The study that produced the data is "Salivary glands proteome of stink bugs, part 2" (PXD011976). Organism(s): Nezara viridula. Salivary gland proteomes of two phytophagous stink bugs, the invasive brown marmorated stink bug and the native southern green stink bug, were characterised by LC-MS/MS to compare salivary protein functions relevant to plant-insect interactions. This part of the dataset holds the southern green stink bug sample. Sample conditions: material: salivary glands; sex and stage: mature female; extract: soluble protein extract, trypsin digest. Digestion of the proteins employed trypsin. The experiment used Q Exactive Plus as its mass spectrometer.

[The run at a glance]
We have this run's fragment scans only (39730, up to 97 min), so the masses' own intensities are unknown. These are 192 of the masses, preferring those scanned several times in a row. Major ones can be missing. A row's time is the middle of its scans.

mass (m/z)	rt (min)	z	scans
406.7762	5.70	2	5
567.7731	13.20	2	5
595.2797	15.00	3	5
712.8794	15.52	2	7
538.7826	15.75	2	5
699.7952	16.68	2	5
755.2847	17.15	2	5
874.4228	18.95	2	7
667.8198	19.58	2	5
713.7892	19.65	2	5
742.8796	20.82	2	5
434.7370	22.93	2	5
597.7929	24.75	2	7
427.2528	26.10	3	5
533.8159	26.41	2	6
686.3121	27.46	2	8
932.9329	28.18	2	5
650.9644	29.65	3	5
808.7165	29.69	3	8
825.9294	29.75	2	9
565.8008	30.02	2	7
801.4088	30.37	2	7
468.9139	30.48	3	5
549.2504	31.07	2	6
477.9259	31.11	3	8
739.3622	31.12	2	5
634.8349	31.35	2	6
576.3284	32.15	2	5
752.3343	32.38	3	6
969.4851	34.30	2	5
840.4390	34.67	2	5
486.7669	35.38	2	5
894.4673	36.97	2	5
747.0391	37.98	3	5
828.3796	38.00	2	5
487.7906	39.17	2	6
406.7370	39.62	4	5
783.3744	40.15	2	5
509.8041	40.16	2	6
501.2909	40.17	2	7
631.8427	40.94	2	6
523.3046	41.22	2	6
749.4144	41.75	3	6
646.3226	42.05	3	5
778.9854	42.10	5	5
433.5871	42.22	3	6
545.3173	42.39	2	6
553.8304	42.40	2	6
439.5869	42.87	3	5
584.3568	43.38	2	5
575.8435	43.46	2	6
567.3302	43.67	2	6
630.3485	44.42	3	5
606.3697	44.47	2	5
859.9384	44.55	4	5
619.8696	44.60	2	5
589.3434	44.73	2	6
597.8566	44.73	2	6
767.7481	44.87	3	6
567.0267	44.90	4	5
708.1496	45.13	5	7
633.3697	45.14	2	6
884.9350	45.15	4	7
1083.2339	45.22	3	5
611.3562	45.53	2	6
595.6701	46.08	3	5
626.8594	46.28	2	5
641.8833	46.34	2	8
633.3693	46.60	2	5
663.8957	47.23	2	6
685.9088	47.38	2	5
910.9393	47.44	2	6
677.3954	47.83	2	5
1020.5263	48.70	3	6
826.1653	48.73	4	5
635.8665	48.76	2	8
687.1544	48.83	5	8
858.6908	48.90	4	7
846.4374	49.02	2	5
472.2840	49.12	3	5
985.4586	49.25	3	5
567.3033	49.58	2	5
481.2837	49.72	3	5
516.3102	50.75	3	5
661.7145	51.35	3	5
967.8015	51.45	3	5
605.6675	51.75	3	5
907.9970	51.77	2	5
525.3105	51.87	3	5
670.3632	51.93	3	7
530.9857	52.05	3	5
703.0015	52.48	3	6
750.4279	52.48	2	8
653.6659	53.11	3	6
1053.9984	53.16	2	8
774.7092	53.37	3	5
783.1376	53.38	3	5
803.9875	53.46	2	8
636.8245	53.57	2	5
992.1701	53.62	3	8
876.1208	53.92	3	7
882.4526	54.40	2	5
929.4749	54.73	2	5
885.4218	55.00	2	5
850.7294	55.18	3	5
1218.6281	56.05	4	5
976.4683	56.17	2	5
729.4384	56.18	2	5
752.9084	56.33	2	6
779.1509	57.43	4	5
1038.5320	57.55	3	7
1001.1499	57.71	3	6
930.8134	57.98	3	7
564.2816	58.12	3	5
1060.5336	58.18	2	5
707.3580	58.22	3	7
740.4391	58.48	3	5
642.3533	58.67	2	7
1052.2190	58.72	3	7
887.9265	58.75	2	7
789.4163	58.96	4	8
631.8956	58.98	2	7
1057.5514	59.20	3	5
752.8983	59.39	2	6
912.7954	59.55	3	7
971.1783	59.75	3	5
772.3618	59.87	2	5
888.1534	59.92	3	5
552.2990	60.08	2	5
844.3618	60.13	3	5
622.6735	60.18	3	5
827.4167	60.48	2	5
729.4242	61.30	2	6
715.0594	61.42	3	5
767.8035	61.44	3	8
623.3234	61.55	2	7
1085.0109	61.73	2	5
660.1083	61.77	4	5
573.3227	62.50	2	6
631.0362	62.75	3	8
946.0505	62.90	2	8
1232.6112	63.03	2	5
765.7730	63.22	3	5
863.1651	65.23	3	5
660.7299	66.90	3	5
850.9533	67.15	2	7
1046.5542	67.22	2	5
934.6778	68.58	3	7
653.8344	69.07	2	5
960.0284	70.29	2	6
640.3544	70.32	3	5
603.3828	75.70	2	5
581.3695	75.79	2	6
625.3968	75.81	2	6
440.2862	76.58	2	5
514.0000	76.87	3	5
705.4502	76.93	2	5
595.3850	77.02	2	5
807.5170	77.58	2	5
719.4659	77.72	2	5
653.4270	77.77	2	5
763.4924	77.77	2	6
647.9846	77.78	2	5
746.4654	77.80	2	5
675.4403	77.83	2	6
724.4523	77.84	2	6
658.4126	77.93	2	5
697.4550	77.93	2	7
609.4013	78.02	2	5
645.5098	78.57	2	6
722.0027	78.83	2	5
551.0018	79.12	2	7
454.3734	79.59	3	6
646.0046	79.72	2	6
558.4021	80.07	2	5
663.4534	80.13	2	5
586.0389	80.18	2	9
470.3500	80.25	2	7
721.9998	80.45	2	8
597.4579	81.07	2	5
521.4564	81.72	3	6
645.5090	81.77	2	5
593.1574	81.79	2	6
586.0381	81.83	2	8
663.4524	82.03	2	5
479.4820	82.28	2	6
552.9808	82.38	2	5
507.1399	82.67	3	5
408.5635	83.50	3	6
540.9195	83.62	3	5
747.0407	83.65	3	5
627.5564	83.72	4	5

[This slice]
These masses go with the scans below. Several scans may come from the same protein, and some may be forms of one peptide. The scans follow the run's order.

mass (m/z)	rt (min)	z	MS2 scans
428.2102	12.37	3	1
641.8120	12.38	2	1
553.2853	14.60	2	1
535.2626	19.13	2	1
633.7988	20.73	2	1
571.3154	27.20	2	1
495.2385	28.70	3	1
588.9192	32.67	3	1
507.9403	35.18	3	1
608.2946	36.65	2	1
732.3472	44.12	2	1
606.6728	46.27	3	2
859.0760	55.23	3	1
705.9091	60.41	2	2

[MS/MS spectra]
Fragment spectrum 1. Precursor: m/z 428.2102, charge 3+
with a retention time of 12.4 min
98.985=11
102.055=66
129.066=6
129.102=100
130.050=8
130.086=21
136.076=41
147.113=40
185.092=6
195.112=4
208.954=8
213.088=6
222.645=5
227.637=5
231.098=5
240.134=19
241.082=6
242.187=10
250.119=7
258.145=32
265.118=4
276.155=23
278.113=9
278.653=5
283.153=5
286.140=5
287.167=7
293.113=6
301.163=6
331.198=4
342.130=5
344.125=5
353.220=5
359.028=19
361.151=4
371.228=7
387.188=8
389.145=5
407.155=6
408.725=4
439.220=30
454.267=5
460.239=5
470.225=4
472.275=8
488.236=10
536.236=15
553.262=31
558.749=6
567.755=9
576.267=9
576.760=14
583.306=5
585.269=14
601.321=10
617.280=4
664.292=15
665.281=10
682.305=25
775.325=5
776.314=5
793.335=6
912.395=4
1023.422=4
Peptide: LKETEENYEK [99%]
Ions assigned:
* 147.113 = y1
* 276.155 = y2
* 439.220 = y3
* 553.262 = y4
* 682.305 = y5
* 912.395 = y7
* 585.269 = y9^2+
* 242.187 = b2
* 371.228 = b3
* 472.275 = b4
* 601.321 = b5
* 301.163 = b5^2+
* 129.102 = y1-H2O
* 130.086 = y1-NH3
* 258.145 = y2-H2O
* 536.236 = y4-NH3
* 664.292 = y5-H2O
* 665.281 = y5-NH3
* 793.335 = y6-H2O
* 1023.422 = y8-H2O
* 576.267 = y9-H2O^2+
* 576.760 = y9-NH3^2+
* 353.220 = b3-H2O
* 454.267 = b4-H2O
* 227.637 = b4-H2O^2+
* 583.306 = b5-H2O
* 213.088 = internal ET-H2O
* 231.098 = internal ET
* 250.119 = internal NY-CO
* 265.118 = internal YE-CO
* 278.113 = internal NY
* 293.113 = internal YE
* 389.145 = internal ENY-H2O
* 407.155 = internal ENY
* 488.236 = internal KETE
* 102.055 = imm. E
* 136.076 = imm. Y

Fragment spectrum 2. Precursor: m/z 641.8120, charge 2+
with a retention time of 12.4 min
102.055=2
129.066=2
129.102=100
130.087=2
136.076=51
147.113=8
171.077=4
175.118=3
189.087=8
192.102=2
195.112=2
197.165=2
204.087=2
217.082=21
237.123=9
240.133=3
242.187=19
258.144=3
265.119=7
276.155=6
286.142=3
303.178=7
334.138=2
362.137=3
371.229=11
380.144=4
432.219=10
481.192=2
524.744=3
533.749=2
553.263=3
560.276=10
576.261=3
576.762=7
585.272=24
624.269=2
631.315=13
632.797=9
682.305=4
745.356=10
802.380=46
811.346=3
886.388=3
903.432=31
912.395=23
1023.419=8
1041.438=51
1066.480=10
Same neutral mass as scan 1, at another charge and at about the same time. Shared peaks include that scan's b2, b3, y1, y2, y4, y5, y7 and y9^2+.
Peptide: LKETEENYEK [99%]
Ions assigned:
* 147.113 = y1
* 276.155 = y2
* 553.263 = y4
* 682.305 = y5
* 811.346 = y6
* 912.395 = y7
* 1041.438 = y8
* 585.272 = y9^2+
* 242.187 = b2
* 371.229 = b3
* 129.102 = y1-H2O
* 130.087 = y1-NH3
* 258.144 = y2-H2O
* 1023.419 = y8-H2O
* 576.261 = y9-H2O^2+
* 576.762 = y9-NH3^2+
* 102.055 = imm. E
* 136.076 = imm. Y

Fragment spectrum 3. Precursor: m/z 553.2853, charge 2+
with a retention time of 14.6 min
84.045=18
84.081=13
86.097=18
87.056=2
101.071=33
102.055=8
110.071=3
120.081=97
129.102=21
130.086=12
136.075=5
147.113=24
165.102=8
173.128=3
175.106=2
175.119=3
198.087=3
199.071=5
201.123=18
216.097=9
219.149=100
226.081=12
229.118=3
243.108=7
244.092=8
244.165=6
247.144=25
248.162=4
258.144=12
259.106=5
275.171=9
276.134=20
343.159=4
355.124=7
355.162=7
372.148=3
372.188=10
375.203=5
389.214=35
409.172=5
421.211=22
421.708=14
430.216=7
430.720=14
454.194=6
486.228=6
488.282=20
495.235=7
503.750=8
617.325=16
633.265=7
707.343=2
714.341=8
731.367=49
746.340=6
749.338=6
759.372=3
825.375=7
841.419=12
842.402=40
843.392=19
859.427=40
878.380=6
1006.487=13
Peptide: VFQNEVNQK [99%]
Ions assigned:
* 147.113 = y1
* 275.171 = y2
* 389.214 = y3
* 488.282 = y4
* 617.325 = y5
* 731.367 = y6
* 859.427 = y7
* 430.216 = y7^2+
* 1006.487 = y8
* 503.750 = y8^2+
* 247.144 = b2
* 375.203 = b3
* 129.102 = y1-H2O
* 130.086 = y1-NH3
* 258.144 = y2-NH3
* 372.188 = y3-NH3
* 714.341 = y6-NH3
* 841.419 = y7-H2O
* 842.402 = y7-NH3
* 421.211 = y7-H2O^2+
* 421.708 = y7-NH3^2+
* 495.235 = y8-NH3^2+
* 219.149 = a2
* 201.123 = internal EV-CO
* 216.097 = internal NE-CO
* 226.081 = internal NE-H2O
* 229.118 = internal EV
* 243.108 = internal QN
* 244.092 = internal NE
* 276.134 = internal FQ
* 343.159 = internal NEV
* 372.148 = internal QNE
* 84.045 = imm. E-H2O
* 84.081 = imm. K-NH3
* 87.056 = imm. N
* 101.071 = imm. Q
* 102.055 = imm. E
* 120.081 = imm. F

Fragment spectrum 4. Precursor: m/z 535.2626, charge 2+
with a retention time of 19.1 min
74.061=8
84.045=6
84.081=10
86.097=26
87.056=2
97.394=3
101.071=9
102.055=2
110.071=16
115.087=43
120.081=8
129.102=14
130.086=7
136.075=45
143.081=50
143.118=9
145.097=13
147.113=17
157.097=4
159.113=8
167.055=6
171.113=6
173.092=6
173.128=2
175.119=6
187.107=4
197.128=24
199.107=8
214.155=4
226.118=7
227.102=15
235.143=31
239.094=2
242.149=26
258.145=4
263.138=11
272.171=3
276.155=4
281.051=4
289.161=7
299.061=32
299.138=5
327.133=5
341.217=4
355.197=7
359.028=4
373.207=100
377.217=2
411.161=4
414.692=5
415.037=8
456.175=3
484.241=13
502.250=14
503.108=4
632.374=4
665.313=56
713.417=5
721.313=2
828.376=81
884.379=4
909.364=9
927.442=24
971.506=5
Peptide: AAVYYEPEK [99%]
Ions assigned:
* 147.113 = y1
* 276.155 = y2
* 373.207 = y3
* 502.250 = y4
* 665.313 = y5
* 828.376 = y6
* 414.692 = y6^2+
* 927.442 = y7
* 143.081 = b2
* 242.149 = b3
* 129.102 = y1-H2O
* 130.086 = y1-NH3
* 258.145 = y2-H2O
* 355.197 = y3-H2O
* 484.241 = y4-H2O
* 115.087 = a2
* 214.155 = a3
* 143.118 = internal AV-CO
* 171.113 = internal AV
* 199.107 = internal EP-CO
* 227.102 = internal EP
* 235.143 = internal VY-CO
* 263.138 = internal VY
* 299.138 = internal YY-CO
* 327.133 = internal YY
* 456.175 = internal YYE
* 84.045 = imm. E-H2O
* 84.081 = imm. K-NH3
* 102.055 = imm. E
* 136.075 = imm. Y

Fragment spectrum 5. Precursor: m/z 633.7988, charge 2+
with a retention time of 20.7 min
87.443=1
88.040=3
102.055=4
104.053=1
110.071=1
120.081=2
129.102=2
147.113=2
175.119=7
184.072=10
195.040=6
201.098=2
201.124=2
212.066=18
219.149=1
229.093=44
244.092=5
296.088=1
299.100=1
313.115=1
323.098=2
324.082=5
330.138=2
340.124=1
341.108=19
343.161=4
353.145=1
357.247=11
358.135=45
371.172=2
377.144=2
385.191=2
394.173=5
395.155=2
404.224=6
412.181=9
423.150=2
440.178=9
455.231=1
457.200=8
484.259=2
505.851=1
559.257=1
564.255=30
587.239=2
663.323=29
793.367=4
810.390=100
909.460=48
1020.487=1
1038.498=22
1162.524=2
Peptide: NNEVFVC(cam)TQR [99%]
Ions assigned:
* 175.119 = y1
* 404.224 = y3
* 564.255 = y4
* 663.323 = y5
* 810.390 = y6
* 909.460 = y7
* 455.231 = y7^2+
* 1038.498 = y8
* 229.093 = b2
* 358.135 = b3
* 457.200 = b4
* 793.367 = y6-NH3
* 1020.487 = y8-H2O
* 212.066 = b2-NH3
* 340.124 = b3-H2O
* 341.108 = b3-NH3
* 440.178 = b4-NH3
* 587.239 = b5-NH3
* 201.098 = a2
* 330.138 = a3
* 244.092 = internal NE
* 343.161 = internal NEV
* 102.055 = imm. E
* 120.081 = imm. F

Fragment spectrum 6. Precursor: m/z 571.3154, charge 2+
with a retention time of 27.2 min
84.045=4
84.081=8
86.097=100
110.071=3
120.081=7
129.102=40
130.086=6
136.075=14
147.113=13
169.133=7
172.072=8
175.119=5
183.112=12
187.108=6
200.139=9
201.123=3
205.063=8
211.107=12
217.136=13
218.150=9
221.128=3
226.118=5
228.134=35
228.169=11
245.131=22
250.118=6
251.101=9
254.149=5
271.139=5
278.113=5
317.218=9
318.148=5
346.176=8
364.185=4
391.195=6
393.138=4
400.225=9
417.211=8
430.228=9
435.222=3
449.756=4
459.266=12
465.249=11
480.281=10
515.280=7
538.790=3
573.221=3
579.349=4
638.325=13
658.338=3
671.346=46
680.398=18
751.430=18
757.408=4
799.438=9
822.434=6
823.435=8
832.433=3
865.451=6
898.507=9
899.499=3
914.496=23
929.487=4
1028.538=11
Peptide: INYATVYVAK [99%]
Ions assigned:
* 147.113 = y1
* 218.150 = y2
* 317.218 = y3
* 480.281 = y4
* 579.349 = y5
* 680.398 = y6
* 751.430 = y7
* 914.496 = y8
* 1028.538 = y9
* 228.134 = b2
* 391.195 = b3
* 129.102 = y1-H2O
* 130.086 = y1-NH3
* 201.123 = y2-NH3
* 211.107 = b2-NH3
* 200.139 = a2
* 250.118 = internal NY-CO
* 278.113 = internal NY
* 346.176 = internal TVY-H2O
* 364.185 = internal TVY
* 435.222 = internal YATV
* 84.081 = imm. K-NH3
* 86.097 = imm. L/I
* 136.075 = imm. Y

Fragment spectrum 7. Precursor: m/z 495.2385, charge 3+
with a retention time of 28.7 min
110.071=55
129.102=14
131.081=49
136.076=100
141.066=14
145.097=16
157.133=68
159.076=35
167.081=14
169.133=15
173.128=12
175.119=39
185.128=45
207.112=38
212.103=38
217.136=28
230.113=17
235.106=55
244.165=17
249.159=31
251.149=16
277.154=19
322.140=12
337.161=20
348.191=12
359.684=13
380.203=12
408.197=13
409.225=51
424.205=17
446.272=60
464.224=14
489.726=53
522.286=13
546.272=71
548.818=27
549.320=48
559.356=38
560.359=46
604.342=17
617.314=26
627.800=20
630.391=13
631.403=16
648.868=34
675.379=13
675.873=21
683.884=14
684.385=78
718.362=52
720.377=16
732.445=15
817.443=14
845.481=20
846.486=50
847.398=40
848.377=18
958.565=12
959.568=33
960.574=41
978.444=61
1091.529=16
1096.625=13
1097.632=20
Peptide: ASAYLMETAHSFR [99%]
Ions assigned:
* 175.119 = y1
* 546.272 = y4
* 617.314 = y5
* 718.362 = y6
* 359.684 = y6^2+
* 847.398 = y7
* 424.205 = y7^2+
* 978.444 = y8
* 489.726 = y8^2+
* 1091.529 = y9
* 627.800 = y10^2+
* 159.076 = b2
* 230.113 = b3
* 141.066 = b2-H2O
* 212.103 = b3-H2O
* 131.081 = a2
* 322.140 = internal SAY
* 348.191 = internal AYL
* 408.197 = internal YLM
* 110.071 = imm. H
* 136.076 = imm. Y

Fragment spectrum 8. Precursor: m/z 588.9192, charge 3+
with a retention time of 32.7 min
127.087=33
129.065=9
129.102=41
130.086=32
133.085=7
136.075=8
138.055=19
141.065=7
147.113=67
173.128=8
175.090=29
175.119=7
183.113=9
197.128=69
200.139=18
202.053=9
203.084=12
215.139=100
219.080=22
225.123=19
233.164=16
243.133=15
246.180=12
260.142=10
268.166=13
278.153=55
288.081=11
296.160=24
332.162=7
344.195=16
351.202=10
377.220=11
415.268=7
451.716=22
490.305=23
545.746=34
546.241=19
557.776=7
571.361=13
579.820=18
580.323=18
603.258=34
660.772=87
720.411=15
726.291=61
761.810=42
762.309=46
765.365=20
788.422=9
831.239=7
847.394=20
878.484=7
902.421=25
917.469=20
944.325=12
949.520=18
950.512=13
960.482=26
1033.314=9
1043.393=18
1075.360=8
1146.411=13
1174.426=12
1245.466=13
Peptide: ELAMDDGMHC(cam)DLVMK [99%]
Ions assigned:
* 147.113 = y1
* 278.153 = y2
* 377.220 = y3
* 490.305 = y4
* 765.365 = y6
* 902.421 = y7
* 451.716 = y7^2+
* 545.746 = y9^2+
* 603.258 = y10^2+
* 660.772 = y11^2+
* 726.291 = y12^2+
* 761.810 = y13^2+
* 243.133 = b2
* 129.102 = y1-H2O
* 130.086 = y1-NH3
* 260.142 = y2-H2O
* 225.123 = b2-H2O
* 296.160 = b3-H2O
* 215.139 = a2
* 175.090 = internal AM-CO
* 203.084 = internal AM
* 288.081 = internal DDG
* 762.309 = y13^2+ isotope

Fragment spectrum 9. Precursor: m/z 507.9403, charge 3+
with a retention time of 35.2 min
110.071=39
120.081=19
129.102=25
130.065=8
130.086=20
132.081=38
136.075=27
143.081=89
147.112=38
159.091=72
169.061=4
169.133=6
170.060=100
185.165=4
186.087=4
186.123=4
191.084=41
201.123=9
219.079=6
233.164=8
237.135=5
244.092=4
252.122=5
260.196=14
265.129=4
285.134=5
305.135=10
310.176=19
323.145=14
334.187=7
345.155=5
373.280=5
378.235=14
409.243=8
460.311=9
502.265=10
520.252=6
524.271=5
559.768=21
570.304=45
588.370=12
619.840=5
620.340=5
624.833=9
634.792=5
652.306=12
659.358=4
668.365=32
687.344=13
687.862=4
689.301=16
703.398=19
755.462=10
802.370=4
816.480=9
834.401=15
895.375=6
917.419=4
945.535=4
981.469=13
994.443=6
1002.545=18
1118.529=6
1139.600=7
Peptide: WPVHGEIDQSLLK [99%]
Ions assigned:
* 147.112 = y1
* 260.196 = y2
* 373.280 = y3
* 460.311 = y4
* 588.370 = y5
* 703.398 = y6
* 816.480 = y7
* 1002.545 = y9
* 1139.600 = y10
* 570.304 = y10^2+
* 619.840 = y11^2+
* 668.365 = y12^2+
* 129.102 = y1-H2O
* 130.086 = y1-NH3
* 659.358 = y12-H2O^2+
* 502.265 = prec-NH3^3+
* 334.187 = internal PVH
* 520.252 = internal PVHGE
* 110.071 = imm. H
* 159.091 = imm. W
* 620.340 = y11^2+ isotope

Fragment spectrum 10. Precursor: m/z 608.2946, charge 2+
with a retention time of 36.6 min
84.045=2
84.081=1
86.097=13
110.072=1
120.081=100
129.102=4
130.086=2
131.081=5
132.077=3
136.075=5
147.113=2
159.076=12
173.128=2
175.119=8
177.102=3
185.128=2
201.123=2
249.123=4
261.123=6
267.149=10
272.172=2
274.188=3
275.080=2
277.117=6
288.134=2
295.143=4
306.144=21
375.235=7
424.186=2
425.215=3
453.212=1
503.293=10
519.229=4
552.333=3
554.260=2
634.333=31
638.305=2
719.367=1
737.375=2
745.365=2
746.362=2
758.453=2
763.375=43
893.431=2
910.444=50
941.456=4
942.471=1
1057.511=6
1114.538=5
Peptide: TGFFEMQTVR [99%]
Ions assigned:
* 175.119 = y1
* 274.188 = y2
* 375.235 = y3
* 503.293 = y4
* 634.333 = y5
* 763.375 = y6
* 910.444 = y7
* 1057.511 = y8
* 1114.538 = y9
* 159.076 = b2
* 306.144 = b3
* 453.212 = b4
* 745.365 = y6-H2O
* 288.134 = b3-H2O
* 131.081 = a2
* 425.215 = a4
* 173.128 = internal TV-CO
* 201.123 = internal TV
* 249.123 = internal FE-CO
* 267.149 = internal FF-CO
* 277.117 = internal FE
* 295.143 = internal FF
* 424.186 = internal FFE
* 84.045 = imm. E-H2O
* 120.081 = imm. F

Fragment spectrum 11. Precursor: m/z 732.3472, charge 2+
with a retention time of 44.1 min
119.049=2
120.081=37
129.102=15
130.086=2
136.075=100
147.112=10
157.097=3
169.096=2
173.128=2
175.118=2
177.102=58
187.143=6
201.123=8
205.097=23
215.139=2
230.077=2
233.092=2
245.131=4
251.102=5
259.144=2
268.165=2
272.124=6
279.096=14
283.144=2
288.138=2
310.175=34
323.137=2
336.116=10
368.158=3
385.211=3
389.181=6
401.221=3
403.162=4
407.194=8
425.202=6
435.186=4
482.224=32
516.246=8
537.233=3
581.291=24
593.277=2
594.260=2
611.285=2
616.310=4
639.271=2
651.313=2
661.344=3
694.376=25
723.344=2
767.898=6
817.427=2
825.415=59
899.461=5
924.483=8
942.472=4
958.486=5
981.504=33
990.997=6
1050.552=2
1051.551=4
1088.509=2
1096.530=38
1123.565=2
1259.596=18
Peptide: GFYDGVMLVGDYK [99%]
Ions assigned:
* 147.112 = y1
* 310.175 = y2
* 425.202 = y3
* 482.224 = y4
* 581.291 = y5
* 694.376 = y6
* 825.415 = y7
* 924.483 = y8
* 981.504 = y9
* 1096.530 = y10
* 1259.596 = y11
* 205.097 = b2
* 368.158 = b3
* 639.271 = b6
* 129.102 = y1-H2O
* 130.086 = y1-NH3
* 407.194 = y3-H2O
* 177.102 = a2
* 611.285 = a6
* 723.344 = prec-H2O^2+
* 157.097 = internal GV
* 245.131 = internal ML
* 251.102 = internal YD-CO
* 272.124 = internal DGV
* 279.096 = internal YD
* 288.138 = internal GVM
* 336.116 = internal YDG
* 401.221 = internal GVML
* 403.162 = internal DGVM
* 435.186 = internal YDGV
* 120.081 = imm. F
* 136.075 = imm. Y

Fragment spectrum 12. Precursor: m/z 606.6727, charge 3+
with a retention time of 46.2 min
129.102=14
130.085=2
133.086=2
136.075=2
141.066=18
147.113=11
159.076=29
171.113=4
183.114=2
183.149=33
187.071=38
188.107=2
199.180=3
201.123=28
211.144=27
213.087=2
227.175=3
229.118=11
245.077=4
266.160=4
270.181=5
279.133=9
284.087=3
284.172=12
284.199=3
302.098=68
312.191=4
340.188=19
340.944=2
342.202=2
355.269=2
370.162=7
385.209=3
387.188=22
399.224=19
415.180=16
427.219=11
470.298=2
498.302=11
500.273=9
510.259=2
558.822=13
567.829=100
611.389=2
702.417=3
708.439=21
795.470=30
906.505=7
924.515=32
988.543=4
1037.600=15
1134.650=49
Peptide: GEDILGVPLESPITIHK [99%]
Ions assigned:
* 147.113 = y1
* 284.172 = y2
* 498.302 = y4
* 611.389 = y5
* 708.439 = y6
* 795.470 = y7
* 924.515 = y8
* 1037.600 = y9
* 1134.650 = y10
* 567.829 = y10^2+
* 702.417 = y13^2+
* 187.071 = b2
* 302.098 = b3
* 415.180 = b4
* 129.102 = y1-H2O
* 130.085 = y1-NH3
* 266.160 = y2-H2O
* 906.505 = y8-H2O
* 558.822 = y10-H2O^2+
* 284.087 = b3-H2O
* 510.259 = b5-H2O
* 159.076 = a2
* 387.188 = a4
* 171.113 = internal LG
* 183.149 = internal PL-CO
* 199.180 = internal IL-CO
* 201.123 = internal DI-CO
* 211.144 = internal PL
* 227.175 = internal IL
* 229.118 = internal DI
* 245.077 = internal ED
* 270.181 = internal LGV
* 312.191 = internal PIT
* 340.188 = internal PLE
* 342.202 = internal DIL
* 399.224 = internal DILG
* 427.219 = internal PLES

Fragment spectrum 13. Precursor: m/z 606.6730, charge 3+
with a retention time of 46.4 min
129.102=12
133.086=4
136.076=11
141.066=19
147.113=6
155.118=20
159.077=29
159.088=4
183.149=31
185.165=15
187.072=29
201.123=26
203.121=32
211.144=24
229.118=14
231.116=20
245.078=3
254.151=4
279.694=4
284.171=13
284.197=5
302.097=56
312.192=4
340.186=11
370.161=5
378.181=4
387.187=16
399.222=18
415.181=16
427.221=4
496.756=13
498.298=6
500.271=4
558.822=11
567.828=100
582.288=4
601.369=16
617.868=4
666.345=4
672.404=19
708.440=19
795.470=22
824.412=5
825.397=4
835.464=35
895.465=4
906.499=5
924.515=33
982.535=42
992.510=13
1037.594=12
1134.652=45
Same precursor as scan 12 and at about the same time. The peaks in common include scan 12's y2, y4, y6, y7, y8, y9, y10 and y10^2+.
Peptide: GEDILGVPLESPITIHK [99%]
Ions assigned:
* 147.113 = y1
* 284.171 = y2
* 498.298 = y4
* 708.440 = y6
* 795.470 = y7
* 924.515 = y8
* 1037.594 = y9
* 1134.652 = y10
* 567.828 = y10^2+
* 187.072 = b2
* 302.097 = b3
* 415.181 = b4
* 129.102 = y1-H2O
* 906.499 = y8-H2O
* 558.822 = y10-H2O^2+
* 666.345 = b7-H2O
* 159.077 = a2
* 387.187 = a4
* 183.149 = internal PL-CO
* 201.123 = internal DI-CO
* 211.144 = internal PL
* 229.118 = internal DI
* 245.078 = internal ED
* 254.151 = internal GVP
* 284.197 = internal ILG
* 312.192 = internal PIT
* 340.186 = internal PLE
* 399.222 = internal DILG
* 427.221 = internal PLES

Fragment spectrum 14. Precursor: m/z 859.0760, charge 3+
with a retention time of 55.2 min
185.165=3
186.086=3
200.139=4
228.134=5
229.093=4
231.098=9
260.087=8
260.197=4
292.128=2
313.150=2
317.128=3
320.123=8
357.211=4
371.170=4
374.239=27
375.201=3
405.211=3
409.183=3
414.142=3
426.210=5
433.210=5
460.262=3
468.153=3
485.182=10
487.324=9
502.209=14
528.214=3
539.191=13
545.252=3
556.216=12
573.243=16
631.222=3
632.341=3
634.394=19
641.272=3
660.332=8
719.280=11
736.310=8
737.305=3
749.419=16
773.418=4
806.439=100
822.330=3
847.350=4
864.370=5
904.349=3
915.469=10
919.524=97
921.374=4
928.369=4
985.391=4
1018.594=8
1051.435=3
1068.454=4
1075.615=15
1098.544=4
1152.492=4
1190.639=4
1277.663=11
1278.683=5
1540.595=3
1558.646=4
Peptide: AANNMAYQGFTESDGVIGDFINIK [99%]
Ions assigned:
* 260.197 = y2
* 374.239 = y3
* 487.324 = y4
* 634.394 = y5
* 749.419 = y6
* 806.439 = y7
* 919.524 = y8
* 460.262 = y8^2+
* 1018.594 = y9
* 1075.615 = y10
* 1190.639 = y11
* 1277.663 = y12
* 371.170 = b4
* 502.209 = b5
* 573.243 = b6
* 736.310 = b7
* 864.370 = b8
* 1068.454 = b10
* 357.211 = y3-NH3
* 485.182 = b5-NH3
* 556.216 = b6-NH3
* 719.280 = b7-NH3
* 847.350 = b8-NH3
* 904.349 = b9-NH3
* 1051.435 = b10-NH3
* 1152.492 = b11-NH3
* 1540.595 = b15-NH3
* 545.252 = a6
* 186.086 = internal AN
* 200.139 = internal IN-CO
* 228.134 = internal IN
* 229.093 = internal NN
* 231.098 = internal TE
* 260.087 = internal SDG
* 292.128 = internal YQ
* 317.128 = internal NMA
* 320.123 = internal GDF
* 375.201 = internal FIN
* 433.210 = internal IGDF

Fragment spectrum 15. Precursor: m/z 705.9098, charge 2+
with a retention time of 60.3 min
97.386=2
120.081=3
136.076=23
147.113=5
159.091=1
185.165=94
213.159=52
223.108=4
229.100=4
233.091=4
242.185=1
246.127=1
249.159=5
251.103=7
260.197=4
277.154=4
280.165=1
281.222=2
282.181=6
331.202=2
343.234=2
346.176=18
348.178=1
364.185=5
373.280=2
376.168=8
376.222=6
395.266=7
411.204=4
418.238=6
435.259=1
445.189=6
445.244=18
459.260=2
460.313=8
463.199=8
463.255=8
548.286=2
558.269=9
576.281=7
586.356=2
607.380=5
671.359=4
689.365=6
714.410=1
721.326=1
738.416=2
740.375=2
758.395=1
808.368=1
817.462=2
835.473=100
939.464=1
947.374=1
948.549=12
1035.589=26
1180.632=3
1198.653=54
Peptide: VIYSLPMFSILK [99%]
Ions assigned:
* 147.113 = y1
* 260.197 = y2
* 373.280 = y3
* 460.313 = y4
* 607.380 = y5
* 738.416 = y6
* 835.473 = y7
* 418.238 = y7^2+
* 948.549 = y8
* 1035.589 = y9
* 1198.653 = y10
* 213.159 = b2
* 376.222 = b3
* 463.255 = b4
* 242.185 = y2-H2O
* 817.462 = y7-H2O
* 1180.632 = y10-H2O
* 445.244 = b4-H2O
* 185.165 = a2
* 435.259 = a4
* 223.108 = internal YS-CO
* 229.100 = internal PM
* 233.091 = internal YS-H2O
* 249.159 = internal IY-CO
* 251.103 = internal YS
* 277.154 = internal IY
* 346.176 = internal IYS-H2O
* 364.185 = internal IYS
* 376.168 = internal PMF
* 463.199 = internal PMFS
* 576.281 = internal PMFSI
* 689.365 = internal PMFSIL
* 120.081 = imm. F
* 136.076 = imm. Y

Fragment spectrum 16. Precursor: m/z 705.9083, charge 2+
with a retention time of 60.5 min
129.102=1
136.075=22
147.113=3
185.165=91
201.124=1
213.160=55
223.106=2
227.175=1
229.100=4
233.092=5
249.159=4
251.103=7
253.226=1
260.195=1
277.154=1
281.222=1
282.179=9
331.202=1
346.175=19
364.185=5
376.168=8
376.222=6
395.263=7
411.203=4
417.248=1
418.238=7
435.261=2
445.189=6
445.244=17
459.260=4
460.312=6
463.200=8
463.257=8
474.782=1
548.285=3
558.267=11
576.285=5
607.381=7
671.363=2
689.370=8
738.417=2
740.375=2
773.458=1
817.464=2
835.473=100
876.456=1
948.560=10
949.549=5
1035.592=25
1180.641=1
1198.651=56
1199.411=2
Same precursor as scan 15 and at about the same time. Shared peaks include scan 15's y4, y5, y6, y7, y7^2+, y8, y9 and y10.
Peptide: VIYSLPMFSILK [99%]
Ions assigned:
* 147.113 = y1
* 260.195 = y2
* 460.312 = y4
* 607.381 = y5
* 738.417 = y6
* 835.473 = y7
* 418.238 = y7^2+
* 948.560 = y8
* 474.782 = y8^2+
* 1035.592 = y9
* 1198.651 = y10
* 213.160 = b2
* 376.222 = b3
* 463.257 = b4
* 129.102 = y1-H2O
* 817.464 = y7-H2O
* 1180.641 = y10-H2O
* 445.244 = b4-H2O
* 185.165 = a2
* 435.261 = a4
* 201.124 = internal SL
* 223.106 = internal YS-CO
* 227.175 = internal IL
* 229.100 = internal PM
* 233.092 = internal YS-H2O
* 249.159 = internal IY-CO
* 251.103 = internal YS
* 277.154 = internal IY
* 346.175 = internal IYS-H2O
* 364.185 = internal IYS
* 376.168 = internal PMF
* 463.200 = internal PMFS
* 576.285 = internal PMFSI
* 689.370 = internal PMFSIL
* 136.075 = imm. Y

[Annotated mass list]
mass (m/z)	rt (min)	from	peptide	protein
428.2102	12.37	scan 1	LKETEENYEK	leucine--tRNA ligase (A0A9P0HPD2)
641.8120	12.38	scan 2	LKETEENYEK	leucine--tRNA ligase (A0A9P0HPD2)
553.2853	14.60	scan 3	VFQNEVNQK	leucine--tRNA ligase (A0A9P0HPD2)
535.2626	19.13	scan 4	AAVYYEPEK	leucine--tRNA ligase (A0A9P0HPD2)
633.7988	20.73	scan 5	NNEVFVC(cam)TQR	leucine--tRNA ligase (A0A9P0HPD2)
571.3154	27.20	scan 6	INYATVYVAK	leucine--tRNA ligase (A0A9P0HPD2)
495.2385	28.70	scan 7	ASAYLMETAHSFR	leucine--tRNA ligase (A0A9P0HPD2)
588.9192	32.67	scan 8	ELAMDDGMHC(cam)DLVMK	leucine--tRNA ligase (A0A9P0HPD2)
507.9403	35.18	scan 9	WPVHGEIDQSLLK	leucine--tRNA ligase (A0A9P0HPD2)
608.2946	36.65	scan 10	TGFFEMQTVR	leucine--tRNA ligase (A0A9P0HPD2)
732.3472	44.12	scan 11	GFYDGVMLVGDYK	leucine--tRNA ligase (A0A9P0HPD2)
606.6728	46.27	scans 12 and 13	GEDILGVPLESPITIHK	leucine--tRNA ligase (A0A9P0HPD2)
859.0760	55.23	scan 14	AANNMAYQGFTESDGVIGDFINIK	leucine--tRNA ligase (A0A9P0HPD2)
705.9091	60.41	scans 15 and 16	VIYSLPMFSILK	leucine--tRNA ligase (A0A9P0HPD2)

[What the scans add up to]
- Scans 1, 2, 3, 4, 5, 6, 7, 8, 9, 10, 11, 12, 13, 14, 15 and 16: 13 peptides of leucine--tRNA ligase (NEZAVI_LOCUS14433, A0A9P0HPD2). These scans cover residues 315-377, 466-478, 499-507, 791-809, 818-827, 832-846, 881-906 and 927-936 of its 1168 residues.